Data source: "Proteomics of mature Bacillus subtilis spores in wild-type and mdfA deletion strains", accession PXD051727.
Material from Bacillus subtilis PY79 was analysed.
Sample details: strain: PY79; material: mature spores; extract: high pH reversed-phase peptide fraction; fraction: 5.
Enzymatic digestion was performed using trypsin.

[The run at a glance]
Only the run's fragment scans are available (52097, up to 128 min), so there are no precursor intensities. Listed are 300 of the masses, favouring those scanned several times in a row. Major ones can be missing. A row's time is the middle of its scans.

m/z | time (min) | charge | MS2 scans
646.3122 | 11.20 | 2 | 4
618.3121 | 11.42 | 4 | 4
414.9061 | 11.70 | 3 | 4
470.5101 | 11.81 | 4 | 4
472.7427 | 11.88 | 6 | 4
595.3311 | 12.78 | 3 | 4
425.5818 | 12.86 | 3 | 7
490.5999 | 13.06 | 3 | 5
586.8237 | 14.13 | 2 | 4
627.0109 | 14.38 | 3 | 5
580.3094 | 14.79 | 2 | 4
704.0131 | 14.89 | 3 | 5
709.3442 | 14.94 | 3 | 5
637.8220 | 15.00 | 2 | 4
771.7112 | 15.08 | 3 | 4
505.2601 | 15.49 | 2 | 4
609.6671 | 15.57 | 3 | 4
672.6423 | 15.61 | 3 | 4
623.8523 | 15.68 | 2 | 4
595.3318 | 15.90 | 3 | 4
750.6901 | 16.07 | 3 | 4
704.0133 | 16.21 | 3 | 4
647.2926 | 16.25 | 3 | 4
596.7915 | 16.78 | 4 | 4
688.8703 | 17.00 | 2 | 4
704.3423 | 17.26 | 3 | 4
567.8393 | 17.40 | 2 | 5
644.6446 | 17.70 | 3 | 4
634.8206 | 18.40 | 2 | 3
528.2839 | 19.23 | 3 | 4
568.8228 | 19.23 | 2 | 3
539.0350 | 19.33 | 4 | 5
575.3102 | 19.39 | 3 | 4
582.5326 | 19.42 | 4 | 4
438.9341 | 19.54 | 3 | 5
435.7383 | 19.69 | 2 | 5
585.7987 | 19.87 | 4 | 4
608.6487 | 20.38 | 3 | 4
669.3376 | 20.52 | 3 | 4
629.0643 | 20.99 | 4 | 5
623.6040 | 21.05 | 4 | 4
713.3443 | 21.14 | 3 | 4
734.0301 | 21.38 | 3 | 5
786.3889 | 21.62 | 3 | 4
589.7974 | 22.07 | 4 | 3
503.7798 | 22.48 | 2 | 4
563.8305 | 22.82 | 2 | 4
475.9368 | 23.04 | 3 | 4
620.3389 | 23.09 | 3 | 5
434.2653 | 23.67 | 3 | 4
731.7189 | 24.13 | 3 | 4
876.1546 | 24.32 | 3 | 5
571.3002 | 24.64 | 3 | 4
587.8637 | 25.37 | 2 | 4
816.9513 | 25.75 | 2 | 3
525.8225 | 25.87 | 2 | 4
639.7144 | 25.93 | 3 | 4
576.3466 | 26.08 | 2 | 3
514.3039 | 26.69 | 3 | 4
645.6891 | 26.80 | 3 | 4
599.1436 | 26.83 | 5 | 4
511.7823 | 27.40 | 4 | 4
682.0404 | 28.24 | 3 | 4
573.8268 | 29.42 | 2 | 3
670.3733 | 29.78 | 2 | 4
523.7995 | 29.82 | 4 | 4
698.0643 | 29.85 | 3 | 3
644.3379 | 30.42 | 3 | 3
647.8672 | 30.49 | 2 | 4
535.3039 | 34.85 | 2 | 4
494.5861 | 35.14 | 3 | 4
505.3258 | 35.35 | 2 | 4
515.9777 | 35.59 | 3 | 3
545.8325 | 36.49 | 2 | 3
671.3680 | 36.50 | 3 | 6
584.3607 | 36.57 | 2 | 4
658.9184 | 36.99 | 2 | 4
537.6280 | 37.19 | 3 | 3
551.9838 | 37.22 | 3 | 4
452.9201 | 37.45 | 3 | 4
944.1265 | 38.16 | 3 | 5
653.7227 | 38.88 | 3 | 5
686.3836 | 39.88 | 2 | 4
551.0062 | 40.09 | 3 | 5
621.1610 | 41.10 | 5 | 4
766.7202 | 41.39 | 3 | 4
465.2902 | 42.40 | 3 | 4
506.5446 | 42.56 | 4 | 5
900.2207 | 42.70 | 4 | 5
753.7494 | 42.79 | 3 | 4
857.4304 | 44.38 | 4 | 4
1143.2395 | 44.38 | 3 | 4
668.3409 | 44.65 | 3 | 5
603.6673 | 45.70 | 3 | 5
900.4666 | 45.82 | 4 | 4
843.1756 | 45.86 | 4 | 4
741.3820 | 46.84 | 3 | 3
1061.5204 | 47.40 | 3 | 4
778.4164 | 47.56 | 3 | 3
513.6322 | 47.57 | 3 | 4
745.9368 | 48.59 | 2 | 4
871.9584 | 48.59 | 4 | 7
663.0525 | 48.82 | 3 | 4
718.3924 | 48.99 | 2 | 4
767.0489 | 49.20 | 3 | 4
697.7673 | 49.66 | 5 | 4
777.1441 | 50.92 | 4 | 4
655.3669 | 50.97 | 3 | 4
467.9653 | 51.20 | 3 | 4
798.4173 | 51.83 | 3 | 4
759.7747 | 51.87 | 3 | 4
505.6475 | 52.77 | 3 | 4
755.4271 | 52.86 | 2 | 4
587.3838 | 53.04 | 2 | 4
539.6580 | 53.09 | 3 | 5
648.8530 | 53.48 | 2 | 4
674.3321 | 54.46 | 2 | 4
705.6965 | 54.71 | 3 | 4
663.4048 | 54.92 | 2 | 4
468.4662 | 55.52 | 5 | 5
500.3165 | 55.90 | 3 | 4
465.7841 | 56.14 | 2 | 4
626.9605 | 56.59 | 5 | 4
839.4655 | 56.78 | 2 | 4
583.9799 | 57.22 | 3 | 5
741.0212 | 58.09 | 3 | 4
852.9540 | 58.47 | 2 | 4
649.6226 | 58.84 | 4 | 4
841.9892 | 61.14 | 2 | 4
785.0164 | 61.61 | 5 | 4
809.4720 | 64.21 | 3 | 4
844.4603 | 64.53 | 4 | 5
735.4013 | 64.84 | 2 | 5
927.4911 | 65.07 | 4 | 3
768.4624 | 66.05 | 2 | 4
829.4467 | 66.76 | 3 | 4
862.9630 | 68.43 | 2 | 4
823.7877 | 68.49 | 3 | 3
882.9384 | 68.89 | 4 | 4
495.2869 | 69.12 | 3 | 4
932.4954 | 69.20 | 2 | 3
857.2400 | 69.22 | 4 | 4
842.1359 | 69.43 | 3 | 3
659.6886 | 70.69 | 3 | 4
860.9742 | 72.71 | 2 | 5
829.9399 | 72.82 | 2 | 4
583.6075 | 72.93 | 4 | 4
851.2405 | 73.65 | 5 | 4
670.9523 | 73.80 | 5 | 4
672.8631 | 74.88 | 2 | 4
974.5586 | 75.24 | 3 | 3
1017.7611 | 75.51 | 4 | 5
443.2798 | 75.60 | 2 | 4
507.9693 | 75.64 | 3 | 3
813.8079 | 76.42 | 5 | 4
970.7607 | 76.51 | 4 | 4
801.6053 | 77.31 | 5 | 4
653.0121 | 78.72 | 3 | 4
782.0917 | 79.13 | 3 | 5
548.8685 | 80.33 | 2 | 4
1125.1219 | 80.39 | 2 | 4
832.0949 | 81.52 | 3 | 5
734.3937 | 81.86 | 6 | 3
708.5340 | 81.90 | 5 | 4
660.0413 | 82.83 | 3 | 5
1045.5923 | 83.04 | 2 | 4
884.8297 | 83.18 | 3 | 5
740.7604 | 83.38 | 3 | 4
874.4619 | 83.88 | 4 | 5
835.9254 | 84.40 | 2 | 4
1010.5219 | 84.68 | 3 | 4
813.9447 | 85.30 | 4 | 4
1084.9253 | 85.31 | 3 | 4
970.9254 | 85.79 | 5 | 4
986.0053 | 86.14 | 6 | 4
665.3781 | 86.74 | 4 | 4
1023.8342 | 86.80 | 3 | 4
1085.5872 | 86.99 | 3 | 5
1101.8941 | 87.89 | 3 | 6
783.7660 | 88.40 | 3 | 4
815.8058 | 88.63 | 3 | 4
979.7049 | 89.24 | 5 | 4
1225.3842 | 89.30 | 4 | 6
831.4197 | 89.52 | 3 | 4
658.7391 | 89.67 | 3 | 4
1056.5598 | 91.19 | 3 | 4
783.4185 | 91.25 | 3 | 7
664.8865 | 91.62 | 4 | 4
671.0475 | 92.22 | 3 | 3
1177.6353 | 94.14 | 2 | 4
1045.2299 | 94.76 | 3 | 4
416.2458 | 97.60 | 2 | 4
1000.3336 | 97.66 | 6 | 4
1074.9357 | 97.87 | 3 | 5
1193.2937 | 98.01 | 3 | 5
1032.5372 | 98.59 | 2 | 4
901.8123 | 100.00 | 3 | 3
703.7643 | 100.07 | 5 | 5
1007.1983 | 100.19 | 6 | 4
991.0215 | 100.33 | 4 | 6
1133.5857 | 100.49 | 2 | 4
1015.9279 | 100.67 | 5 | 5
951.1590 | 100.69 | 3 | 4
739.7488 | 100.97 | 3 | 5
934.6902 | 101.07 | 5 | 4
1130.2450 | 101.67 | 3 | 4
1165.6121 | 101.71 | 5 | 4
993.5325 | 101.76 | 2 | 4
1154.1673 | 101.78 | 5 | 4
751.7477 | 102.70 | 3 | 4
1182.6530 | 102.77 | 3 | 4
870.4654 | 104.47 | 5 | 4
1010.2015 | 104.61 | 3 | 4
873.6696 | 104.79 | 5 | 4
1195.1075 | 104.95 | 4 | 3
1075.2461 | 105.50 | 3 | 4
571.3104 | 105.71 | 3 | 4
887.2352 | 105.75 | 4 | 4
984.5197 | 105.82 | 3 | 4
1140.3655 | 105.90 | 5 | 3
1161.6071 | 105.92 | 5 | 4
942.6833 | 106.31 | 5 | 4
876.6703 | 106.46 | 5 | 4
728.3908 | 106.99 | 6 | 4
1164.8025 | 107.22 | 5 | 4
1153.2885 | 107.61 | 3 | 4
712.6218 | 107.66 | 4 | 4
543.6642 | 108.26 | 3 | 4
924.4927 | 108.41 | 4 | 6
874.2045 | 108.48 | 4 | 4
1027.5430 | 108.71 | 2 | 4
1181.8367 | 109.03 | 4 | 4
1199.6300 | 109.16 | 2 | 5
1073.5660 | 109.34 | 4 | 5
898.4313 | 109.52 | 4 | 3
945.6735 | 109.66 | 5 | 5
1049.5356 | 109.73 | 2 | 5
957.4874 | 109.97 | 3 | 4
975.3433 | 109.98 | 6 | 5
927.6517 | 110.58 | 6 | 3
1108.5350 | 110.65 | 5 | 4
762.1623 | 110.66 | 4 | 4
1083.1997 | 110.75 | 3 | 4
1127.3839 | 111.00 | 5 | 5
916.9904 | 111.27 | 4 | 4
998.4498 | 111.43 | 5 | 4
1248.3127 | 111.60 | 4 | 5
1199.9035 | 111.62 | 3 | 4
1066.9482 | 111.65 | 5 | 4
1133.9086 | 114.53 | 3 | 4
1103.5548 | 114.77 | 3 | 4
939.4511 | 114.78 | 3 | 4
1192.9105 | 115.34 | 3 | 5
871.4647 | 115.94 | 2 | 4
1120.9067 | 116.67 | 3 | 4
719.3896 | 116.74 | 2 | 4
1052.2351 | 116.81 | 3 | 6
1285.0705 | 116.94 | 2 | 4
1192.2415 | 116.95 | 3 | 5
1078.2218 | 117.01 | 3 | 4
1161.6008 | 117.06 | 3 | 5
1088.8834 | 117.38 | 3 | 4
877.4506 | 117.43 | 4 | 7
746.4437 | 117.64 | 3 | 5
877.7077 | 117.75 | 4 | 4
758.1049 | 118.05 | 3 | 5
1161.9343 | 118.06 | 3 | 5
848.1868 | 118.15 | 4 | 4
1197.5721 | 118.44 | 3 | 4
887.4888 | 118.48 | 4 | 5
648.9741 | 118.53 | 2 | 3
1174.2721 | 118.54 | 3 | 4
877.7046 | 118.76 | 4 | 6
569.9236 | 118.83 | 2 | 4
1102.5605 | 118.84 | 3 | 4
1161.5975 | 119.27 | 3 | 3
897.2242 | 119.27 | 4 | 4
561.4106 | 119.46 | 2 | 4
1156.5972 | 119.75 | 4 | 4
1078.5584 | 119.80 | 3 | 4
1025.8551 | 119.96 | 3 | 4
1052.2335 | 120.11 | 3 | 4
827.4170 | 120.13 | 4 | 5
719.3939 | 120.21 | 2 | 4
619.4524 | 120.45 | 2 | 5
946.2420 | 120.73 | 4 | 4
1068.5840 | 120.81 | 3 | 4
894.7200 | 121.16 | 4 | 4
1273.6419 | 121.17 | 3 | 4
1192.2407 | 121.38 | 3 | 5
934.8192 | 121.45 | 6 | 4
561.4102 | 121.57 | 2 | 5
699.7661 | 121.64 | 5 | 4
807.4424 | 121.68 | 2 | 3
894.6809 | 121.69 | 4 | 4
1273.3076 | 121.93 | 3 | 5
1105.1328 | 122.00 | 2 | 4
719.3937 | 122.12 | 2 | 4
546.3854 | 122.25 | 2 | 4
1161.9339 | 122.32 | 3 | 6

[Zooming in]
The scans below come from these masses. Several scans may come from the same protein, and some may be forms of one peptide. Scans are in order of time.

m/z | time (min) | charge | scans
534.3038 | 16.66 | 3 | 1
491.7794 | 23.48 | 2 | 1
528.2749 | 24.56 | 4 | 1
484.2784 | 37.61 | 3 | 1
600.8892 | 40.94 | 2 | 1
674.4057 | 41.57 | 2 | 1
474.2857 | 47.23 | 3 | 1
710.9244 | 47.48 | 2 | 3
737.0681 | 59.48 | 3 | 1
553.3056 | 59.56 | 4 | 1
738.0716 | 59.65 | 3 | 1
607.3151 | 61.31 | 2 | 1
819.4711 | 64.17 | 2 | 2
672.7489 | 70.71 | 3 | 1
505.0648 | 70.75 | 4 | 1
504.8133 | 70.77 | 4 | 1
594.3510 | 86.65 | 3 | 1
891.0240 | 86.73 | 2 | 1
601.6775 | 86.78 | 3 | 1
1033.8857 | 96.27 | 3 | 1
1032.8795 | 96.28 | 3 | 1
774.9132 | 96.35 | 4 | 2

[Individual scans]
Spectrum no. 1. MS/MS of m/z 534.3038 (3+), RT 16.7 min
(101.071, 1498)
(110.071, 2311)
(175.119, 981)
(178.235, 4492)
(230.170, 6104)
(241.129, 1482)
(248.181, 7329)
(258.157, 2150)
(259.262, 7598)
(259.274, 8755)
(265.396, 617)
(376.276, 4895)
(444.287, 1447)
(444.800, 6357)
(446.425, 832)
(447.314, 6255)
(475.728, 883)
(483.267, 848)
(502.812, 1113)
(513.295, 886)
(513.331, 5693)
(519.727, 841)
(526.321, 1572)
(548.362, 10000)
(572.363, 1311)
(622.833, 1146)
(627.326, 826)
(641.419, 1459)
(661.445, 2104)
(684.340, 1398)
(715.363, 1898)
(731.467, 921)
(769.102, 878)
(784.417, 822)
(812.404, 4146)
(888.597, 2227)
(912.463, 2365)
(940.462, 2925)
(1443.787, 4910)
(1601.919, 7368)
Rank 1: TRPQGSGQQLTAK(+229.16) 99%
Fragment annotation: immonium Q = 101.071, intact tag = 230.170, b2-17 = 241.129, b2 = 258.157, y1 = 376.276, y2 = 447.314, b4 = 483.267, y3 = 548.362, b6 = 627.326, y4 = 661.445, b7 = 684.340, b8 = 812.404, a9 = 912.463, b9 = 940.462

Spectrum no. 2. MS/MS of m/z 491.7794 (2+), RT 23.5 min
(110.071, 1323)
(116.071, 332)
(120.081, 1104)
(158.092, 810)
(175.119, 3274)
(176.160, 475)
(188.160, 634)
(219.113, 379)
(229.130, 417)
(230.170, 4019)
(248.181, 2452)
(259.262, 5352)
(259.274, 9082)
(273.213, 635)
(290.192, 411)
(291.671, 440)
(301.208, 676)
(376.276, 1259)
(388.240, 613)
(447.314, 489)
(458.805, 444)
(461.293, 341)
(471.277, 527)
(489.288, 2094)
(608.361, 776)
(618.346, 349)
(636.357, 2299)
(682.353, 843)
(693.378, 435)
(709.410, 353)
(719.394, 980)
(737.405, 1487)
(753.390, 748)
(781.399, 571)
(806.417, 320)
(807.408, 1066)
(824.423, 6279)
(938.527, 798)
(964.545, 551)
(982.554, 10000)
Rank 1: (+229.16)-ASTFTAR 99%
Fragment annotation: immonium F = 120.081, y1-17 = 158.092, y1 = 175.119, y2-17 = 229.130, intact tag = 230.170, a1 = 273.213, b1 = 301.208, b2 = 388.240, a3 = 461.293, b3-18 = 471.277, b3 = 489.288, a4 = 608.361, b4-18 = 618.346, b4 = 636.357, y6 = 682.353, a5 = 709.410, b5-18 = 719.394, b5 = 737.405, parent = 982.554

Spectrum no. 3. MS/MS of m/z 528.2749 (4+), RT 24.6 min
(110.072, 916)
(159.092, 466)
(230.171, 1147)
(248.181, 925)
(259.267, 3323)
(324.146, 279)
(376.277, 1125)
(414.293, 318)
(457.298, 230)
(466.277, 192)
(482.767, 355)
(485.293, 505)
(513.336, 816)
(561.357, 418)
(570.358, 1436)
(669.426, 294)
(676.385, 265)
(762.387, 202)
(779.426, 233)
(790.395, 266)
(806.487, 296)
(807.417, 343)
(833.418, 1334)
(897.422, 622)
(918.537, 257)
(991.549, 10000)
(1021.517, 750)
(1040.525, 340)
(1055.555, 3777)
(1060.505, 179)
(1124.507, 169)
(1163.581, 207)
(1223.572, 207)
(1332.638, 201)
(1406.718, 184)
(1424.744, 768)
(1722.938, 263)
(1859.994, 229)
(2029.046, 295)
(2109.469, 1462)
Rank 1: (+229.16)-WHESM(+15.99)PQYHVGHK(+229.16) 80%
Fragment annotation: immonium H = 110.072, immonium W = 159.092, intact tag = 230.171, y1 = 376.277, y2 = 513.336, y3 = 570.358, y4 = 669.426, y5 = 806.487, b7-17 = 1124.507
Probably co-isolated: (+229.16)-RYEEVDGQK(+229.16)/3 at m/z 527.96, with y3 = 561.357, y4 = 676.385, b4 = 807.417, b6 = 1021.517

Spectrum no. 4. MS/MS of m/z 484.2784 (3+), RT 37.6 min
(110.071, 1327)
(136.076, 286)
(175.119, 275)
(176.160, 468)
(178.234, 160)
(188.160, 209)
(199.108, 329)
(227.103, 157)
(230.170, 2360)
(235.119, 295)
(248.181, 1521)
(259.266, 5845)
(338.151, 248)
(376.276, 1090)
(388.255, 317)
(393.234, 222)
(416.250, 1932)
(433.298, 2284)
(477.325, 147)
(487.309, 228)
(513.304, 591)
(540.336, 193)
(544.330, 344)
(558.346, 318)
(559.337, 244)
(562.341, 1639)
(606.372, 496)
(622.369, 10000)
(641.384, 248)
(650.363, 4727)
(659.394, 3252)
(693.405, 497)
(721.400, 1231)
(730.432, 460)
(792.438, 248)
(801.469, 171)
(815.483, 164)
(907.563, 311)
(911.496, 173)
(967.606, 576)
Rank 1: (+229.16)-WPHAAPEGK(+229.16) 99%
Fragment annotation: immonium H = 110.071, internal-PE-28 = 199.108, internal-PE = 227.103, intact tag = 230.170, internal-PH = 235.119, y1 = 376.276, a1 = 388.255, b1 = 416.250, y2 = 433.298, b2 = 513.304, y3-18 = 544.330, y3 = 562.341, a3 = 622.369, y4-18 = 641.384, b3 = 650.363, y4 = 659.394, a4 = 693.405, b4 = 721.400, y5 = 730.432, b5 = 792.438, y6 = 801.469

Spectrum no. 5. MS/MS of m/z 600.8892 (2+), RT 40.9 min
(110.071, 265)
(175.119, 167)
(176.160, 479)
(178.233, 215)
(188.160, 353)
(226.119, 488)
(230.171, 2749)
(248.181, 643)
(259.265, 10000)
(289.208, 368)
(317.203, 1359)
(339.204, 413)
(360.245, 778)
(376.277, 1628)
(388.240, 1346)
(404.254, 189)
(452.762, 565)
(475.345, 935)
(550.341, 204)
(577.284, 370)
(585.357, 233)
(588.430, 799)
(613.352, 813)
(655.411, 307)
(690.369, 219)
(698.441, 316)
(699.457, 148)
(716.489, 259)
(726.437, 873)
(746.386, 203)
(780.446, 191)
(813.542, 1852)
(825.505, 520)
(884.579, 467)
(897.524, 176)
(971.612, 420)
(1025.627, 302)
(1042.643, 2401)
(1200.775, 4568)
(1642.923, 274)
Rank 1: (+229.16)-SAPQLVK(+229.16) 99%
Fragment annotation: intact tag = 230.171, a1 = 289.208, b1 = 317.203, internal-PQL = 339.204, a2 = 360.245, y1 = 376.277, b2 = 388.240, y2 = 475.345, a4 = 585.357, y3 = 588.430, b4 = 613.352, a5 = 698.441, y4-17 = 699.457, y4 = 716.489, b5 = 726.437, y5 = 813.542, b6 = 825.505, y6 = 884.579, parent = 1200.775

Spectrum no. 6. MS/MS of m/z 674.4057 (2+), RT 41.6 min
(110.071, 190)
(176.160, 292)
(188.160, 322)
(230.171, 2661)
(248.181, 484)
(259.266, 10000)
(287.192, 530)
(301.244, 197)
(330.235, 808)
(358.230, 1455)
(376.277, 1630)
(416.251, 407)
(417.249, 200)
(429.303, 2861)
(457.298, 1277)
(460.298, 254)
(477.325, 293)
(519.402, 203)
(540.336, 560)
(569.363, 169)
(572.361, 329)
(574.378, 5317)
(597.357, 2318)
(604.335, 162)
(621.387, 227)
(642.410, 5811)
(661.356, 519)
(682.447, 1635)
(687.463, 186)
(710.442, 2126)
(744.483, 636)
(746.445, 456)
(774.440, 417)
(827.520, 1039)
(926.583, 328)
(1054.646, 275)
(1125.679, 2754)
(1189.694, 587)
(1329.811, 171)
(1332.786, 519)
Rank 1: (+229.16)-GAVM(+15.99)GIPTK(+229.16) 99%
Fragment annotation: intact tag = 230.171, b1 = 287.192, a2 = 330.235, b2 = 358.230, y1 = 376.277, a3 = 429.303, b3 = 457.298, y2-17 = 460.298, y2 = 477.325, b4-64 = 540.336, y3 = 574.378, b5-64 = 597.357, b4 = 604.335, parent-64^2 = 642.410, b5 = 661.356, y4 = 687.463, b6-64 = 710.442, y5 = 744.483, a6 = 746.445, b6 = 774.440, y6-64 = 827.520, y7-64 = 926.583

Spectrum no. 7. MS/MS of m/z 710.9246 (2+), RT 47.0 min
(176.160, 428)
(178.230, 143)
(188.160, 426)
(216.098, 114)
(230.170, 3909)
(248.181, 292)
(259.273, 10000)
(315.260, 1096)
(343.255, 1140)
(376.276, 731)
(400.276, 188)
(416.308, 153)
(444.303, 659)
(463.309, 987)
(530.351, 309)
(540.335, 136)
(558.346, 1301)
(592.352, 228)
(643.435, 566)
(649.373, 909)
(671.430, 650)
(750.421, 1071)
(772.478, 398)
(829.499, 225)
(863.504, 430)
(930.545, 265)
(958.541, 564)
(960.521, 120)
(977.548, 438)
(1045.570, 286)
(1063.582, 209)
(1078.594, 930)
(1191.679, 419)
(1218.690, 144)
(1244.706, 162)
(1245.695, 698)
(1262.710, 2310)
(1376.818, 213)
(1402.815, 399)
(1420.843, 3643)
Rank 1: (+229.16)-LTNLTGESK(+229.16) 99%
Fragment annotation: intact tag = 230.170, a1 = 315.260, b1 = 343.255, y1 = 376.276, a2 = 416.308, b2 = 444.303, y2 = 463.309, a3 = 530.351, b3-18 = 540.335, b3 = 558.346, y3 = 592.352, a4 = 643.435, y4 = 649.373, b4 = 671.430, y5 = 750.421, b5 = 772.478, b6 = 829.499, y6 = 863.504, a7 = 930.545, b7 = 958.541, y7-17 = 960.521, y7 = 977.548, b8 = 1045.570, y8 = 1078.594, parent = 1420.843

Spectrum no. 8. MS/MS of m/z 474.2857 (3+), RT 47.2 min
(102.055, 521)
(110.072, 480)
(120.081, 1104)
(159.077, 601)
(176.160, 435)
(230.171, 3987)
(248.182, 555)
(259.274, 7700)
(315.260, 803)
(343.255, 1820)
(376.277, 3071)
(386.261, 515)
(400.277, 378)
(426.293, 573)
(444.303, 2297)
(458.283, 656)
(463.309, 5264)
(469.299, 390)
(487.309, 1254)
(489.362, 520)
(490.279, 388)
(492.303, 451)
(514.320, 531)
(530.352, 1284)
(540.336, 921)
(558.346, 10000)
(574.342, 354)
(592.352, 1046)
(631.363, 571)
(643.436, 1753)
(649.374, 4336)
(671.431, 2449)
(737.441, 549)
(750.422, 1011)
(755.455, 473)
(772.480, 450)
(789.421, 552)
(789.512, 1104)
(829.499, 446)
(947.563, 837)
The same neutral mass as scan 7, in a different charge state and at about the same time. The peaks in common include scan 7's b4, b5, b6, y1, y2, y3, y4 and y5.
Rank 1: (+229.16)-LTNLTGESK(+229.16) 99%
Fragment annotation: immonium E = 102.055, internal-TG = 159.077, intact tag = 230.171, a1 = 315.260, b1 = 343.255, y1 = 376.277, b2-18 = 426.293, b2 = 444.303, y2 = 463.309, a3 = 530.352, b3-18 = 540.336, b3 = 558.346, y3-18 = 574.342, y3 = 592.352, y4-18 = 631.363, a4 = 643.436, y4 = 649.374, b4 = 671.431, y5 = 750.422, b5-17 = 755.455, b5 = 772.480, b6 = 829.499

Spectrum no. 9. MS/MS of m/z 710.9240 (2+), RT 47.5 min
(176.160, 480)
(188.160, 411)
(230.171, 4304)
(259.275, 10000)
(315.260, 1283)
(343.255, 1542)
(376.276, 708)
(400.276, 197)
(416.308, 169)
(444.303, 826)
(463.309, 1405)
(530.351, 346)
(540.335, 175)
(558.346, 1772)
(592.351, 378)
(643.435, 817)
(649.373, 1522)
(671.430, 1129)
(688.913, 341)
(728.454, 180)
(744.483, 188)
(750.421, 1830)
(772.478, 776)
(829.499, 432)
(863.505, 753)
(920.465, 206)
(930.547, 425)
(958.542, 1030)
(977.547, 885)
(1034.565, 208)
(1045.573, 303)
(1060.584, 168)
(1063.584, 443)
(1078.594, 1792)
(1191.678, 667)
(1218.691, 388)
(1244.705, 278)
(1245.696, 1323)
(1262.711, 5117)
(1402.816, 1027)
Same precursor as scan 7. Shared peaks include scan 7's y1, y2, y3, y4, y5, y6, y7 and y8.
Rank 1: (+229.16)-LTNLTGESK(+229.16) 99%
Fragment annotation: intact tag = 230.171, a1 = 315.260, b1 = 343.255, y1 = 376.276, a2 = 416.308, b2 = 444.303, y2 = 463.309, a3 = 530.351, b3-18 = 540.335, b3 = 558.346, y3 = 592.351, a4 = 643.435, y4 = 649.373, b4 = 671.430, a5 = 744.483, y5 = 750.421, b5 = 772.478, b6 = 829.499, y6 = 863.505, a7 = 930.547, b7 = 958.542, y7 = 977.547, b8 = 1045.573, y8-18 = 1060.584, y8 = 1078.594

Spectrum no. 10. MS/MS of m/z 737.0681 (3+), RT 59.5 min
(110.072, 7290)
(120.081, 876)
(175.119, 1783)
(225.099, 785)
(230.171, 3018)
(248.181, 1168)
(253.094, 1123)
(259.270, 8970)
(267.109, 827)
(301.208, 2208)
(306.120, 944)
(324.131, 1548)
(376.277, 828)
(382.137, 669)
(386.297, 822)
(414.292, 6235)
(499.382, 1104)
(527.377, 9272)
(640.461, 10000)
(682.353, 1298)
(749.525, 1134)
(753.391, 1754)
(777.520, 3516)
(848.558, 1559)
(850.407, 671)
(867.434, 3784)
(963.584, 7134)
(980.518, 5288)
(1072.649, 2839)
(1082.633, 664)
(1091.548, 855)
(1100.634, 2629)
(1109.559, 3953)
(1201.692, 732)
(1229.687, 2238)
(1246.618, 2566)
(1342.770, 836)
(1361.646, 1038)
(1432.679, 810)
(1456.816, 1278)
Compared with scan 2, the neutral mass is about 1226.64 Da heavier. The peaks in common include that scan's b1, y1 and y6.
Rank 1: (+229.16)-ALILHADHELNASTFTAR 99%
Fragment annotation: immonium H = 110.072, immonium F = 120.081, y1 = 175.119, internal-DH-28 = 225.099, intact tag = 230.171, internal-DH = 253.094, internal-HE = 267.109, b1 = 301.208, internal-HAD = 324.131, internal-DHE = 382.137, a2 = 386.297, b2 = 414.292, a3 = 499.382, b3 = 527.377, b4 = 640.461, y6 = 682.353, a5 = 749.525, y7 = 753.391, b5 = 777.520, b6 = 848.558, y8-17 = 850.407, y8 = 867.434, b7 = 963.584, y9 = 980.518, a8 = 1072.649, b8-18 = 1082.633, y10-18 = 1091.548, b8 = 1100.634, y10 = 1109.559, a9 = 1201.692, b9 = 1229.687, y11 = 1246.618, b10 = 1342.770, y12 = 1361.646, y13 = 1432.679, b11 = 1456.816

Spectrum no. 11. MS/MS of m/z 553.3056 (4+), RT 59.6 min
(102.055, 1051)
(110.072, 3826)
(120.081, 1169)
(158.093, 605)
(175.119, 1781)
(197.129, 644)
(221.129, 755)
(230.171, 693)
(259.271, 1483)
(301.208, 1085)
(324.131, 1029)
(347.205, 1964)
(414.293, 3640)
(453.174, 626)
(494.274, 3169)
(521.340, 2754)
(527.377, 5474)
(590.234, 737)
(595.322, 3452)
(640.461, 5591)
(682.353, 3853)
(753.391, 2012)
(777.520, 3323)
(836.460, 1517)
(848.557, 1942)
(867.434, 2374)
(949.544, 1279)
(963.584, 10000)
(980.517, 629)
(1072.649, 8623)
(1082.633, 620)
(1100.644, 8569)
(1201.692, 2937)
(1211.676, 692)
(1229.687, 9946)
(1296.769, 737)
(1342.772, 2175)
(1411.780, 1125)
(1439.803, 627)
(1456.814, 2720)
Rank 1: (+229.16)-ALILHADHELNASTFTAR isolated at M+1 99%
Fragment annotation: immonium E = 102.055, immonium H = 110.072, immonium F = 120.081, y1-17 = 158.093, y1 = 175.119, intact tag = 230.171, b1 = 301.208, internal-HAD = 324.131, y3 = 347.205, b2 = 414.293, internal-ADHE = 453.174, y4 = 494.274, b3 = 527.377, y5 = 595.322, b4 = 640.461, y6 = 682.353, y7 = 753.391, b5 = 777.520, b6 = 848.557, y8 = 867.434, b7 = 963.584, y9 = 980.517, a8 = 1072.649, b8-18 = 1082.633, b8 = 1100.644, a9 = 1201.692, b9-18 = 1211.676, b9 = 1229.687, b10 = 1342.772, b11 = 1456.814

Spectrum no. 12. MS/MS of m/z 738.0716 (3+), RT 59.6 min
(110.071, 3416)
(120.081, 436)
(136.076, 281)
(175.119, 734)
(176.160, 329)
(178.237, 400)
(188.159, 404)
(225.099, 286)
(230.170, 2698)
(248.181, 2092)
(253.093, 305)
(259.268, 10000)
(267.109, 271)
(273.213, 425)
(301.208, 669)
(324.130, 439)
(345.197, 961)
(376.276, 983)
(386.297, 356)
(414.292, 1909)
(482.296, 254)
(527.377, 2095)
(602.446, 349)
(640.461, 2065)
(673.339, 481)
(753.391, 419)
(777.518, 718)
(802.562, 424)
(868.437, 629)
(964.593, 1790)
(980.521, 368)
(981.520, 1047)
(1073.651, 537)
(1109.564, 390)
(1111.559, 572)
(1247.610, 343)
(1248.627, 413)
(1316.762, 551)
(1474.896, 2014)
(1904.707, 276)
Rank 1: (+229.16)-ALILHADHELNASTFTAR isolated at M+3 99%
Fragment annotation: immonium H = 110.071, immonium F = 120.081, y1 = 175.119, intact tag = 230.170, a1 = 273.213, b1 = 301.208, internal-HAD = 324.130, a2 = 386.297, b2 = 414.292, b7^2 = 482.296, b3 = 527.377, b4 = 640.461, y7 = 753.391, b5 = 777.518, y9 = 980.521, y9+i = 981.520, y10 = 1109.564

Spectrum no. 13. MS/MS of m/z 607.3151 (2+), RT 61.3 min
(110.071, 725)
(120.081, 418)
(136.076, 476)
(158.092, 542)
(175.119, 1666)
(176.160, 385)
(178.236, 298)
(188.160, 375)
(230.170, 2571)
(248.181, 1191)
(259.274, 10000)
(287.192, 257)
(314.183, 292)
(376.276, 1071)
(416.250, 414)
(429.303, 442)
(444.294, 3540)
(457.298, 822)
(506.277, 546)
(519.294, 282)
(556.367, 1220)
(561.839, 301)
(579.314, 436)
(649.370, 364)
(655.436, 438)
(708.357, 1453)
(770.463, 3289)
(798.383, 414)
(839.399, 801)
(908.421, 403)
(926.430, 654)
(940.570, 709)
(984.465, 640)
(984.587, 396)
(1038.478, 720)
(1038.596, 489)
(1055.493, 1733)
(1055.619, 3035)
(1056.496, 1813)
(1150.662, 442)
Rank 1: (+229.16)-WYEMSIR 99%
Fragment annotation: immonium Y = 136.076, y1-17 = 158.092, y1 = 175.119, intact tag = 230.170, b1 = 416.250, y4 = 506.277, b2 = 579.314, b3 = 708.357, y6 = 798.383, b4 = 839.399, b5-18 = 908.421, b5 = 926.430
Probably co-isolated: (+229.16)-GGLVVDIGVR/2 at m/z 607.38, with y4 = 444.294, b3 = 457.298, b4 = 556.367, b5 = 655.436, b6 = 770.463, b8 = 940.570

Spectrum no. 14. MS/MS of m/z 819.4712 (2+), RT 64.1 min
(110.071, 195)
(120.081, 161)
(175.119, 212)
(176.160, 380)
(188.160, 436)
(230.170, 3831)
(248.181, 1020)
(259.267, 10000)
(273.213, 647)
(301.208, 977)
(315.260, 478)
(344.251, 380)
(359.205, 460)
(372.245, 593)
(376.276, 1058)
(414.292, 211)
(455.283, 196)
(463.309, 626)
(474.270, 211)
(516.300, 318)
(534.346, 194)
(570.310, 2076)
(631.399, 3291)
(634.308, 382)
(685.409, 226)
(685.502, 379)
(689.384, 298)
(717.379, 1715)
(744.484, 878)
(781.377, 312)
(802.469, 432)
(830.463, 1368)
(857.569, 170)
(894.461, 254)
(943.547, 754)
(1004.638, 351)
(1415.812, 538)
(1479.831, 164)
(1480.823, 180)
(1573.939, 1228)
Rank 1: (+229.16)-AAM(+15.99)DFILPASK(+229.16) 99%
Fragment annotation: immonium F = 120.081, intact tag = 230.170, a1 = 273.213, b1 = 301.208, a2 = 344.251, b2 = 372.245, y1 = 376.276, b3-64 = 455.283, y2 = 463.309, y3 = 534.346, b4-64 = 570.310, y4 = 631.399, b4 = 634.308, b5-64 = 717.379, y5 = 744.484, b5 = 781.377, b6-64 = 830.463, y6 = 857.569, b6 = 894.461, b7-64 = 943.547, y7 = 1004.638

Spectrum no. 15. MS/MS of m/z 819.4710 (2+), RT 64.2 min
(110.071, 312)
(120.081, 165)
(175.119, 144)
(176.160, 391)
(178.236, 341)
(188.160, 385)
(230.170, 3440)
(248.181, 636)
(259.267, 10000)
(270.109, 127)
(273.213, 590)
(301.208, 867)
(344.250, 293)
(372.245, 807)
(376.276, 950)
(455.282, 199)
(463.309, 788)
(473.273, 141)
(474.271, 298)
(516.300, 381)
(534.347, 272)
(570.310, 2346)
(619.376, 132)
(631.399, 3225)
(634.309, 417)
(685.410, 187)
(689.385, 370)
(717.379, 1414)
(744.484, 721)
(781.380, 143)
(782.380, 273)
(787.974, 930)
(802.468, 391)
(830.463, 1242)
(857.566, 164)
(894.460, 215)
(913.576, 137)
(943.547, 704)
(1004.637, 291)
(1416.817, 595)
Same precursor as scan 14 and at about the same time. Recurring here: scan 14's b6, y1, y2, y3, y4, y5, y6 and y7.
Rank 1: (+229.16)-AAM(+15.99)DFILPASK(+229.16) 99%
Fragment annotation: immonium F = 120.081, intact tag = 230.170, a1 = 273.213, b1 = 301.208, a2 = 344.250, b2 = 372.245, y1 = 376.276, b3-64 = 455.282, y2 = 463.309, y3 = 534.347, b4-64 = 570.310, y4 = 631.399, b4 = 634.309, b5-64 = 717.379, y5 = 744.484, b5 = 781.380, b6-64 = 830.463, y6 = 857.566, b6 = 894.460, b7-64 = 943.547, y7 = 1004.637

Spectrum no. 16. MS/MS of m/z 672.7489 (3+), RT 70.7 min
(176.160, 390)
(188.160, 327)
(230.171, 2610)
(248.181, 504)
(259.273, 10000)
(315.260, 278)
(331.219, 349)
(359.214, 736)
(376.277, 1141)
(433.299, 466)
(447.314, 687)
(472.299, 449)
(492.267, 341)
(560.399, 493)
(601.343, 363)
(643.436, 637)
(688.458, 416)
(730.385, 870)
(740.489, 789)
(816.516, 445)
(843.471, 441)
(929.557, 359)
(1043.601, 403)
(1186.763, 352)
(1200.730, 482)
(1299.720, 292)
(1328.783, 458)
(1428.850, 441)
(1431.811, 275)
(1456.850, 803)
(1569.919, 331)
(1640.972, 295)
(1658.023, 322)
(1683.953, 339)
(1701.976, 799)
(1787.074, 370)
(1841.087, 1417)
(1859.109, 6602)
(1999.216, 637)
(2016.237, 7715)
Rank 1: (+229.16)-ELEELK(+229.16)QQLAK(+229.16) 99%
Fragment annotation: intact tag = 230.171, a1 = 331.219, b1 = 359.214, y1 = 376.277, y2 = 447.314, b2 = 472.299, y3 = 560.399, b3 = 601.343, y4 = 688.458, b4 = 730.385, y5 = 816.516, b5 = 843.471, b6 = 1200.730, b7 = 1328.783, a8 = 1428.850, b8 = 1456.850, b9 = 1569.919, b10 = 1640.972, y10 = 1658.023, parent = 2016.237

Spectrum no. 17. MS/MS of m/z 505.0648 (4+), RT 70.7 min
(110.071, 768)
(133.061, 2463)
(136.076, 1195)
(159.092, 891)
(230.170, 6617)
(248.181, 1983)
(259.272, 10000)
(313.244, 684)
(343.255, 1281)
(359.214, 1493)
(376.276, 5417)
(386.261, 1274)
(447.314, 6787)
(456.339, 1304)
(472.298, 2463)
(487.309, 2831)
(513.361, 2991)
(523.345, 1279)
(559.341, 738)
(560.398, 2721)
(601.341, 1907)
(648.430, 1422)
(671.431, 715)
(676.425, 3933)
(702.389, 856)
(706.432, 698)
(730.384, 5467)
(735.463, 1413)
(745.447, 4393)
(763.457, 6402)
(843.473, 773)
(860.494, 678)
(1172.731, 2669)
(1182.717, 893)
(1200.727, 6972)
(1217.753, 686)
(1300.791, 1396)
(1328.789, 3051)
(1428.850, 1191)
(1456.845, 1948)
Rank 1: (+229.16)-ELEELK(+229.16)QQLAK(+229.16) isolated at M+1 99%
Fragment annotation: intact tag = 230.170, b1 = 359.214, y1 = 376.276, y2 = 447.314, b2 = 472.298, y3 = 560.398, b3 = 601.341, y4-17 = 671.431, a4 = 702.389, b4 = 730.384, b5 = 843.473, a6 = 1172.731, b6-18 = 1182.717, b6 = 1200.727, a7 = 1300.791, b7 = 1328.789, a8 = 1428.850, b8 = 1456.845

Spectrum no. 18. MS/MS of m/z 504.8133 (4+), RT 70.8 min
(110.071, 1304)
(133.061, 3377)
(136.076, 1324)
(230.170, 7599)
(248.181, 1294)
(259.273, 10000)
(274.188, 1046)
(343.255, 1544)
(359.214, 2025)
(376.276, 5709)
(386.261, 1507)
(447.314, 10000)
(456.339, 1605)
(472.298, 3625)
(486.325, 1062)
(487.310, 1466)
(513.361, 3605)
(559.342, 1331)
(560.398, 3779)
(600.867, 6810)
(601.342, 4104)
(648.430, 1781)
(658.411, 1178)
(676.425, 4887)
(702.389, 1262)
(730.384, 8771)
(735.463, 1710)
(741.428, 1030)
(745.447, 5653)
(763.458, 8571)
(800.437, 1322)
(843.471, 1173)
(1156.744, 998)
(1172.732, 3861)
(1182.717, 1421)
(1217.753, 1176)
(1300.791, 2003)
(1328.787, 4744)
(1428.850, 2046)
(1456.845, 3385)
Same neutral mass as scan 16, in a different charge state and at about the same time. Recurring here: that scan's b3, b4, b5, b7, b8, y1, y2 and y3.
Rank 1: (+229.16)-ELEELK(+229.16)QQLAK(+229.16) 99%
Fragment annotation: intact tag = 230.170, b1 = 359.214, y1 = 376.276, y2 = 447.314, b2 = 472.298, internal-K(+229.16)Q = 486.325, y3 = 560.398, b6^2 = 600.867, b3 = 601.342, a4 = 702.389, b4 = 730.384, b5 = 843.471, y6-17 = 1156.744, b6-18 = 1182.717, a7 = 1300.791, b7 = 1328.787, a8 = 1428.850, b8 = 1456.845

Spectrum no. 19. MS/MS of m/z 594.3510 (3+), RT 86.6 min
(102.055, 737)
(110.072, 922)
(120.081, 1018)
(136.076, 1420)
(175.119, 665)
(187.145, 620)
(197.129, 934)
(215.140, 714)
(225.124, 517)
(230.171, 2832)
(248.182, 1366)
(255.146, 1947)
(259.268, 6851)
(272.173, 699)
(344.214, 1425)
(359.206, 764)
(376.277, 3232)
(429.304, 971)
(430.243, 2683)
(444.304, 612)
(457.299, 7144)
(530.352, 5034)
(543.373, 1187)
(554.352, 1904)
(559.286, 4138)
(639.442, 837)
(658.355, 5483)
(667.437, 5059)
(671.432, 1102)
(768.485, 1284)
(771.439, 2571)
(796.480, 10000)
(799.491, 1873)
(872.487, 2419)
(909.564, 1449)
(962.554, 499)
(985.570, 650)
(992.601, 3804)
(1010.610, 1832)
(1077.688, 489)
Rank 1: (+229.16)-NLPLELTLVEASPR 99%
Fragment annotation: immonium E = 102.055, y1 = 175.119, internal-LT-28 = 187.145, internal-LT-18 = 197.129, internal-LT = 215.140, intact tag = 230.171, y2-17 = 255.146, y2 = 272.173, b1 = 344.214, y3 = 359.206, a2 = 429.304, y4 = 430.243, b2 = 457.299, b3 = 554.352, y5 = 559.286, a4 = 639.442, y6 = 658.355, b4 = 667.437, a5 = 768.485, y7 = 771.439, b5 = 796.480, y8 = 872.487, b6 = 909.564, y9 = 985.570, b7-18 = 992.601, b7 = 1010.610

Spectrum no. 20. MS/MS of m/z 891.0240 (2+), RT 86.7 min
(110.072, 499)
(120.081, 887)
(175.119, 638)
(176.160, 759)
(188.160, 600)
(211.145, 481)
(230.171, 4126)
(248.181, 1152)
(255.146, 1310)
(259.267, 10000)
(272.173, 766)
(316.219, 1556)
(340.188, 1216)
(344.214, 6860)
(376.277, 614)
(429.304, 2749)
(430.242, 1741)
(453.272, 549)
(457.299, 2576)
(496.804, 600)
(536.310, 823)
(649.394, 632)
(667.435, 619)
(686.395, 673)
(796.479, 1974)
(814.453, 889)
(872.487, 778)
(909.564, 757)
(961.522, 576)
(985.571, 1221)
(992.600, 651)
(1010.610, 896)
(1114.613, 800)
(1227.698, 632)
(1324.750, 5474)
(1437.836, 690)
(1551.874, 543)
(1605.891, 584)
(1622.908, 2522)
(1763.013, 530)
Same neutral mass as scan 19, at another charge and at about the same time. Recurring here: scan 19's b5, b6, b7, y1, y2, y4, y8 and y9.
Rank 1: (+229.16)-NLPLELTLVEASPR 99%
Fragment annotation: y1 = 175.119, internal-LP = 211.145, intact tag = 230.171, y2-17 = 255.146, y2 = 272.173, a1 = 316.219, internal-PLE = 340.188, b1 = 344.214, a2 = 429.304, y4 = 430.242, internal-LPLE = 453.272, b2 = 457.299, b4 = 667.435, b5 = 796.479, y8 = 872.487, b6 = 909.564, y9 = 985.571, b7-18 = 992.600, b7 = 1010.610, y10 = 1114.613, y11 = 1227.698, y12 = 1324.750, y13 = 1437.836

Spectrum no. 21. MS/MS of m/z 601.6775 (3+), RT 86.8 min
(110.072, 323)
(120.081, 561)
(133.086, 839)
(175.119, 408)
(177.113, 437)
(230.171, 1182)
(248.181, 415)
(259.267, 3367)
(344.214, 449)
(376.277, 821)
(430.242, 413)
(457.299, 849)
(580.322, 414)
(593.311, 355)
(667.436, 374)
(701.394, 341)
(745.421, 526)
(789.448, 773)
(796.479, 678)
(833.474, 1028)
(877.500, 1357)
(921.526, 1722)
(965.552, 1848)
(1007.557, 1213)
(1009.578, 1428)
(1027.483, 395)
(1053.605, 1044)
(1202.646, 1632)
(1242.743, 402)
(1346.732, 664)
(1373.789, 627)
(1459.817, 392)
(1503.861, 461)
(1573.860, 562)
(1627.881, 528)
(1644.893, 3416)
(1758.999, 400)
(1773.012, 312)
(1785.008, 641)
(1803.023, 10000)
Rank 1: unassigned

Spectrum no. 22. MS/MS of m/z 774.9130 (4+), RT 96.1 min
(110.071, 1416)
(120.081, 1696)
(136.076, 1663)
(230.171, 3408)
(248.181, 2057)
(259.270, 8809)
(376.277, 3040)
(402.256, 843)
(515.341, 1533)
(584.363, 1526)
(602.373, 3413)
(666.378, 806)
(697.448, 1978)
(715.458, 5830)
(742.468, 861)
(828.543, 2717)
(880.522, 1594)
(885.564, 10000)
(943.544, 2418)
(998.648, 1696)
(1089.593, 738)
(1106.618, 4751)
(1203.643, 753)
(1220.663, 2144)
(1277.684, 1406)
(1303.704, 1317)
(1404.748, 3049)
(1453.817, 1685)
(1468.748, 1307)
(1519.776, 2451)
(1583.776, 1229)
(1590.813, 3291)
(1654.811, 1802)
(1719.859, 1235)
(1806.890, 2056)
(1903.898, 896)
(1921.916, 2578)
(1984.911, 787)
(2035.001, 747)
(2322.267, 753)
Rank 1: (+229.16)-TAISLLGLLDSEADTM(+15.99)NPEANYRK(+229.16) 99%
Fragment annotation: immonium Y = 136.076, intact tag = 230.171, y1 = 376.277, b2 = 402.256, b3 = 515.341, b4-18 = 584.363, b4 = 602.373, b5-18 = 697.448, b5 = 715.458, b6 = 828.543, y5 = 880.522, b7 = 885.564, b8 = 998.648, y7-17 = 1089.593, y7 = 1106.618, y8-17 = 1203.643, y8 = 1220.663, y9-64 = 1303.704, y10-64 = 1404.748, y10 = 1468.748, y11-64 = 1519.776, y11 = 1583.776, y12-64 = 1590.813, y12 = 1654.811, y13-64 = 1719.859, y14-64 = 1806.890, y15-64 = 1921.916, y16-64 = 2035.001

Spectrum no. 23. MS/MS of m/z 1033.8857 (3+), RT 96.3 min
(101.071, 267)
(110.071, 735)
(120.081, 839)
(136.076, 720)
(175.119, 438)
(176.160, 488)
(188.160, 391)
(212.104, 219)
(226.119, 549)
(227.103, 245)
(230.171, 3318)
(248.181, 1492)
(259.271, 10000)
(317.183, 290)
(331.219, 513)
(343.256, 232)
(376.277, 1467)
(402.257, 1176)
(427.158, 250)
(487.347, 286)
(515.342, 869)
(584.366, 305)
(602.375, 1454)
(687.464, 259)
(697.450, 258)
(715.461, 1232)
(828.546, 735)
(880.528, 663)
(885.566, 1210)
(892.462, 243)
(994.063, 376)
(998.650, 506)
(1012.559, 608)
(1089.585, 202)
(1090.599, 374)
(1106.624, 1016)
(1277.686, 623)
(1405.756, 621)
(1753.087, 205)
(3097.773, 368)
Rank 1: (+229.16)-TAISLLGLLDSEADTM(+15.99)NPEANYRK(+229.16) isolated at M+3 90%
Fragment annotation: immonium Y = 136.076, intact tag = 230.171, b1 = 331.219, y1 = 376.277, b2 = 402.257, a3 = 487.347, b3 = 515.342, b4-18 = 584.366, b4 = 602.375, a5 = 687.464, b5-18 = 697.450, b5 = 715.461, b6 = 828.546, y5 = 880.528, b7 = 885.566, b8 = 998.650, y7 = 1106.624

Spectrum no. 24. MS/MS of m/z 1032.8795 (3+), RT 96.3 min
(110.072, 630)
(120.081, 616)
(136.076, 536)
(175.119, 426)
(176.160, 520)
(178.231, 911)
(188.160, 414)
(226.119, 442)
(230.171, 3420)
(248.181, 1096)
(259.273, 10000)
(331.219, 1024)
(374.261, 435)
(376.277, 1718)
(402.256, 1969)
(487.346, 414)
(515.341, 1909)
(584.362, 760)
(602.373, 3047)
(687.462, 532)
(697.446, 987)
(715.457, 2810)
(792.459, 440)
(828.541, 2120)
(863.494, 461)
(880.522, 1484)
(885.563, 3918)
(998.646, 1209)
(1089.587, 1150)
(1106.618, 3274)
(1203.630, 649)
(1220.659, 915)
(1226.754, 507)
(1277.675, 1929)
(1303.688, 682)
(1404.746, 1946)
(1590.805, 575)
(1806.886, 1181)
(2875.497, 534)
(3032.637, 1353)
The same neutral mass as scan 22, in a different charge state and at about the same time. The peaks in common include that scan's b5, b6, b7, b8, y1, y5, y7 and y8.
Rank 1: (+229.16)-TAISLLGLLDSEADTM(+15.99)NPEANYRK(+229.16) 99%
Fragment annotation: immonium Y = 136.076, intact tag = 230.171, b1 = 331.219, a2 = 374.261, y1 = 376.277, b2 = 402.256, a3 = 487.346, b3 = 515.341, b4-18 = 584.362, b4 = 602.373, a5 = 687.462, b5-18 = 697.446, b5 = 715.457, y4-17 = 792.459, b6 = 828.541, y5-17 = 863.494, y5 = 880.522, b7 = 885.563, b8 = 998.646, y7-17 = 1089.587, y7 = 1106.618, y8-17 = 1203.630, y8 = 1220.659, b10 = 1226.754, y10-64 = 1404.746, y12-64 = 1590.805, y14-64 = 1806.886

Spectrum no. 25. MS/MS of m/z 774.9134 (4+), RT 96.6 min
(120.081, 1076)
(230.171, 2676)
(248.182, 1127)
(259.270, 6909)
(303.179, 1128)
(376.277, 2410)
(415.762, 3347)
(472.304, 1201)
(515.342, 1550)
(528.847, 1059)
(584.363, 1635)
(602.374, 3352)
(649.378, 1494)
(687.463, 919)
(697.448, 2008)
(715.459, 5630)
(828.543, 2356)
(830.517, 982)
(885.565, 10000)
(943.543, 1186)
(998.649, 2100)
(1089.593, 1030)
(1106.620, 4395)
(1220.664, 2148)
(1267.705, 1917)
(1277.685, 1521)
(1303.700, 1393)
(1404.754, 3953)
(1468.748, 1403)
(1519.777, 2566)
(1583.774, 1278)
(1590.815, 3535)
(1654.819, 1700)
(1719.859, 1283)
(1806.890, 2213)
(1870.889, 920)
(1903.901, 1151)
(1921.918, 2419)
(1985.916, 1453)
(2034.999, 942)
Same precursor as scan 22. Recurring here: that scan's b7, b8, y1, y7, y8, y10, y11 and y12.
Rank 1: (+229.16)-TAISLLGLLDSEADTM(+15.99)NPEANYRK(+229.16) 99%
Fragment annotation: intact tag = 230.171, y1 = 376.277, b3 = 515.342, b4-18 = 584.363, b4 = 602.374, a5 = 687.463, b5-18 = 697.448, b5 = 715.459, b6 = 828.543, b7 = 885.565, b8 = 998.649, y7-17 = 1089.593, y7 = 1106.620, y8 = 1220.664, y9-64 = 1303.700, y10-64 = 1404.754, y10 = 1468.748, y11-64 = 1519.777, y11 = 1583.774, y12-64 = 1590.815, y12 = 1654.819, y13-64 = 1719.859, y14-64 = 1806.890, y14 = 1870.889, y15-64 = 1921.918, y15 = 1985.916, y16-64 = 2034.999

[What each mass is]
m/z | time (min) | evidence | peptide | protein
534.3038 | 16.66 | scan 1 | TRPQGSGQQLTAK(+229.16) | cgoX
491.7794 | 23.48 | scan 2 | (+229.16)-ASTFTAR | citZ
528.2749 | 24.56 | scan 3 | (+229.16)-WHESM(+15.99)PQYHVGHK(+229.16) (uncertain) | cgoX, if the peptide is right
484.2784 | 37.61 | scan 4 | (+229.16)-WPHAAPEGK(+229.16) | cgoX
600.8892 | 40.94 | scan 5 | (+229.16)-SAPQLVK(+229.16) | cgoX
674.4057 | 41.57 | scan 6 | (+229.16)-GAVM(+15.99)GIPTK(+229.16) | cgoX
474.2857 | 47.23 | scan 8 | (+229.16)-LTNLTGESK(+229.16) | citZ
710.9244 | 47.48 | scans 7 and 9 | (+229.16)-LTNLTGESK(+229.16) | citZ
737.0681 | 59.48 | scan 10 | (+229.16)-ALILHADHELNASTFTAR | citZ
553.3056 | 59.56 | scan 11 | (+229.16)-ALILHADHELNASTFTAR isolated at M+1 | citZ
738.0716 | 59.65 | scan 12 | (+229.16)-ALILHADHELNASTFTAR isolated at M+3 | citZ
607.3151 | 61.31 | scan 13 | (+229.16)-WYEMSIR | citZ
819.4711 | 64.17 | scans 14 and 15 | (+229.16)-AAM(+15.99)DFILPASK(+229.16) | cgoX
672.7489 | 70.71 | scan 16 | (+229.16)-ELEELK(+229.16)QQLAK(+229.16) | citZ
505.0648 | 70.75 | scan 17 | (+229.16)-ELEELK(+229.16)QQLAK(+229.16) isolated at M+1 | citZ
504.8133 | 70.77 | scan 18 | (+229.16)-ELEELK(+229.16)QQLAK(+229.16) | citZ
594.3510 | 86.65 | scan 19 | (+229.16)-NLPLELTLVEASPR | cgoX
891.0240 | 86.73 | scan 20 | (+229.16)-NLPLELTLVEASPR | cgoX
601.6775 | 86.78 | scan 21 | unlabelled | -
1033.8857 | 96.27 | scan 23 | (+229.16)-TAISLLGLLDSEADTM(+15.99)NPEANYRK(+229.16) isolated at M+3 | citZ
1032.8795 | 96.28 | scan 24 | (+229.16)-TAISLLGLLDSEADTM(+15.99)NPEANYRK(+229.16) | citZ
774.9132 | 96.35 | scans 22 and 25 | (+229.16)-TAISLLGLLDSEADTM(+15.99)NPEANYRK(+229.16) | citZ

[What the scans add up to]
- Scans 1, 4, 5, 6, 14, 15, 19 and 20: 6 peptides of Coproporphyrinogen III oxidase (cgoX, P32397). These scans cover residues 32-45, 73-79, 109-117, 135-145, 210-222 and 352-360 of its 470 residues. Scan 3 may belong here too.
- Scans 2, 7, 8, 9, 10, 11, 12, 13, 16, 17, 18, 22, 23, 24 and 25: 6 peptides of Citrate synthase 2 (citZ, P39120). These scans cover residues 58-68, 96-119, 176-193 and 277-292 of its 372 residues.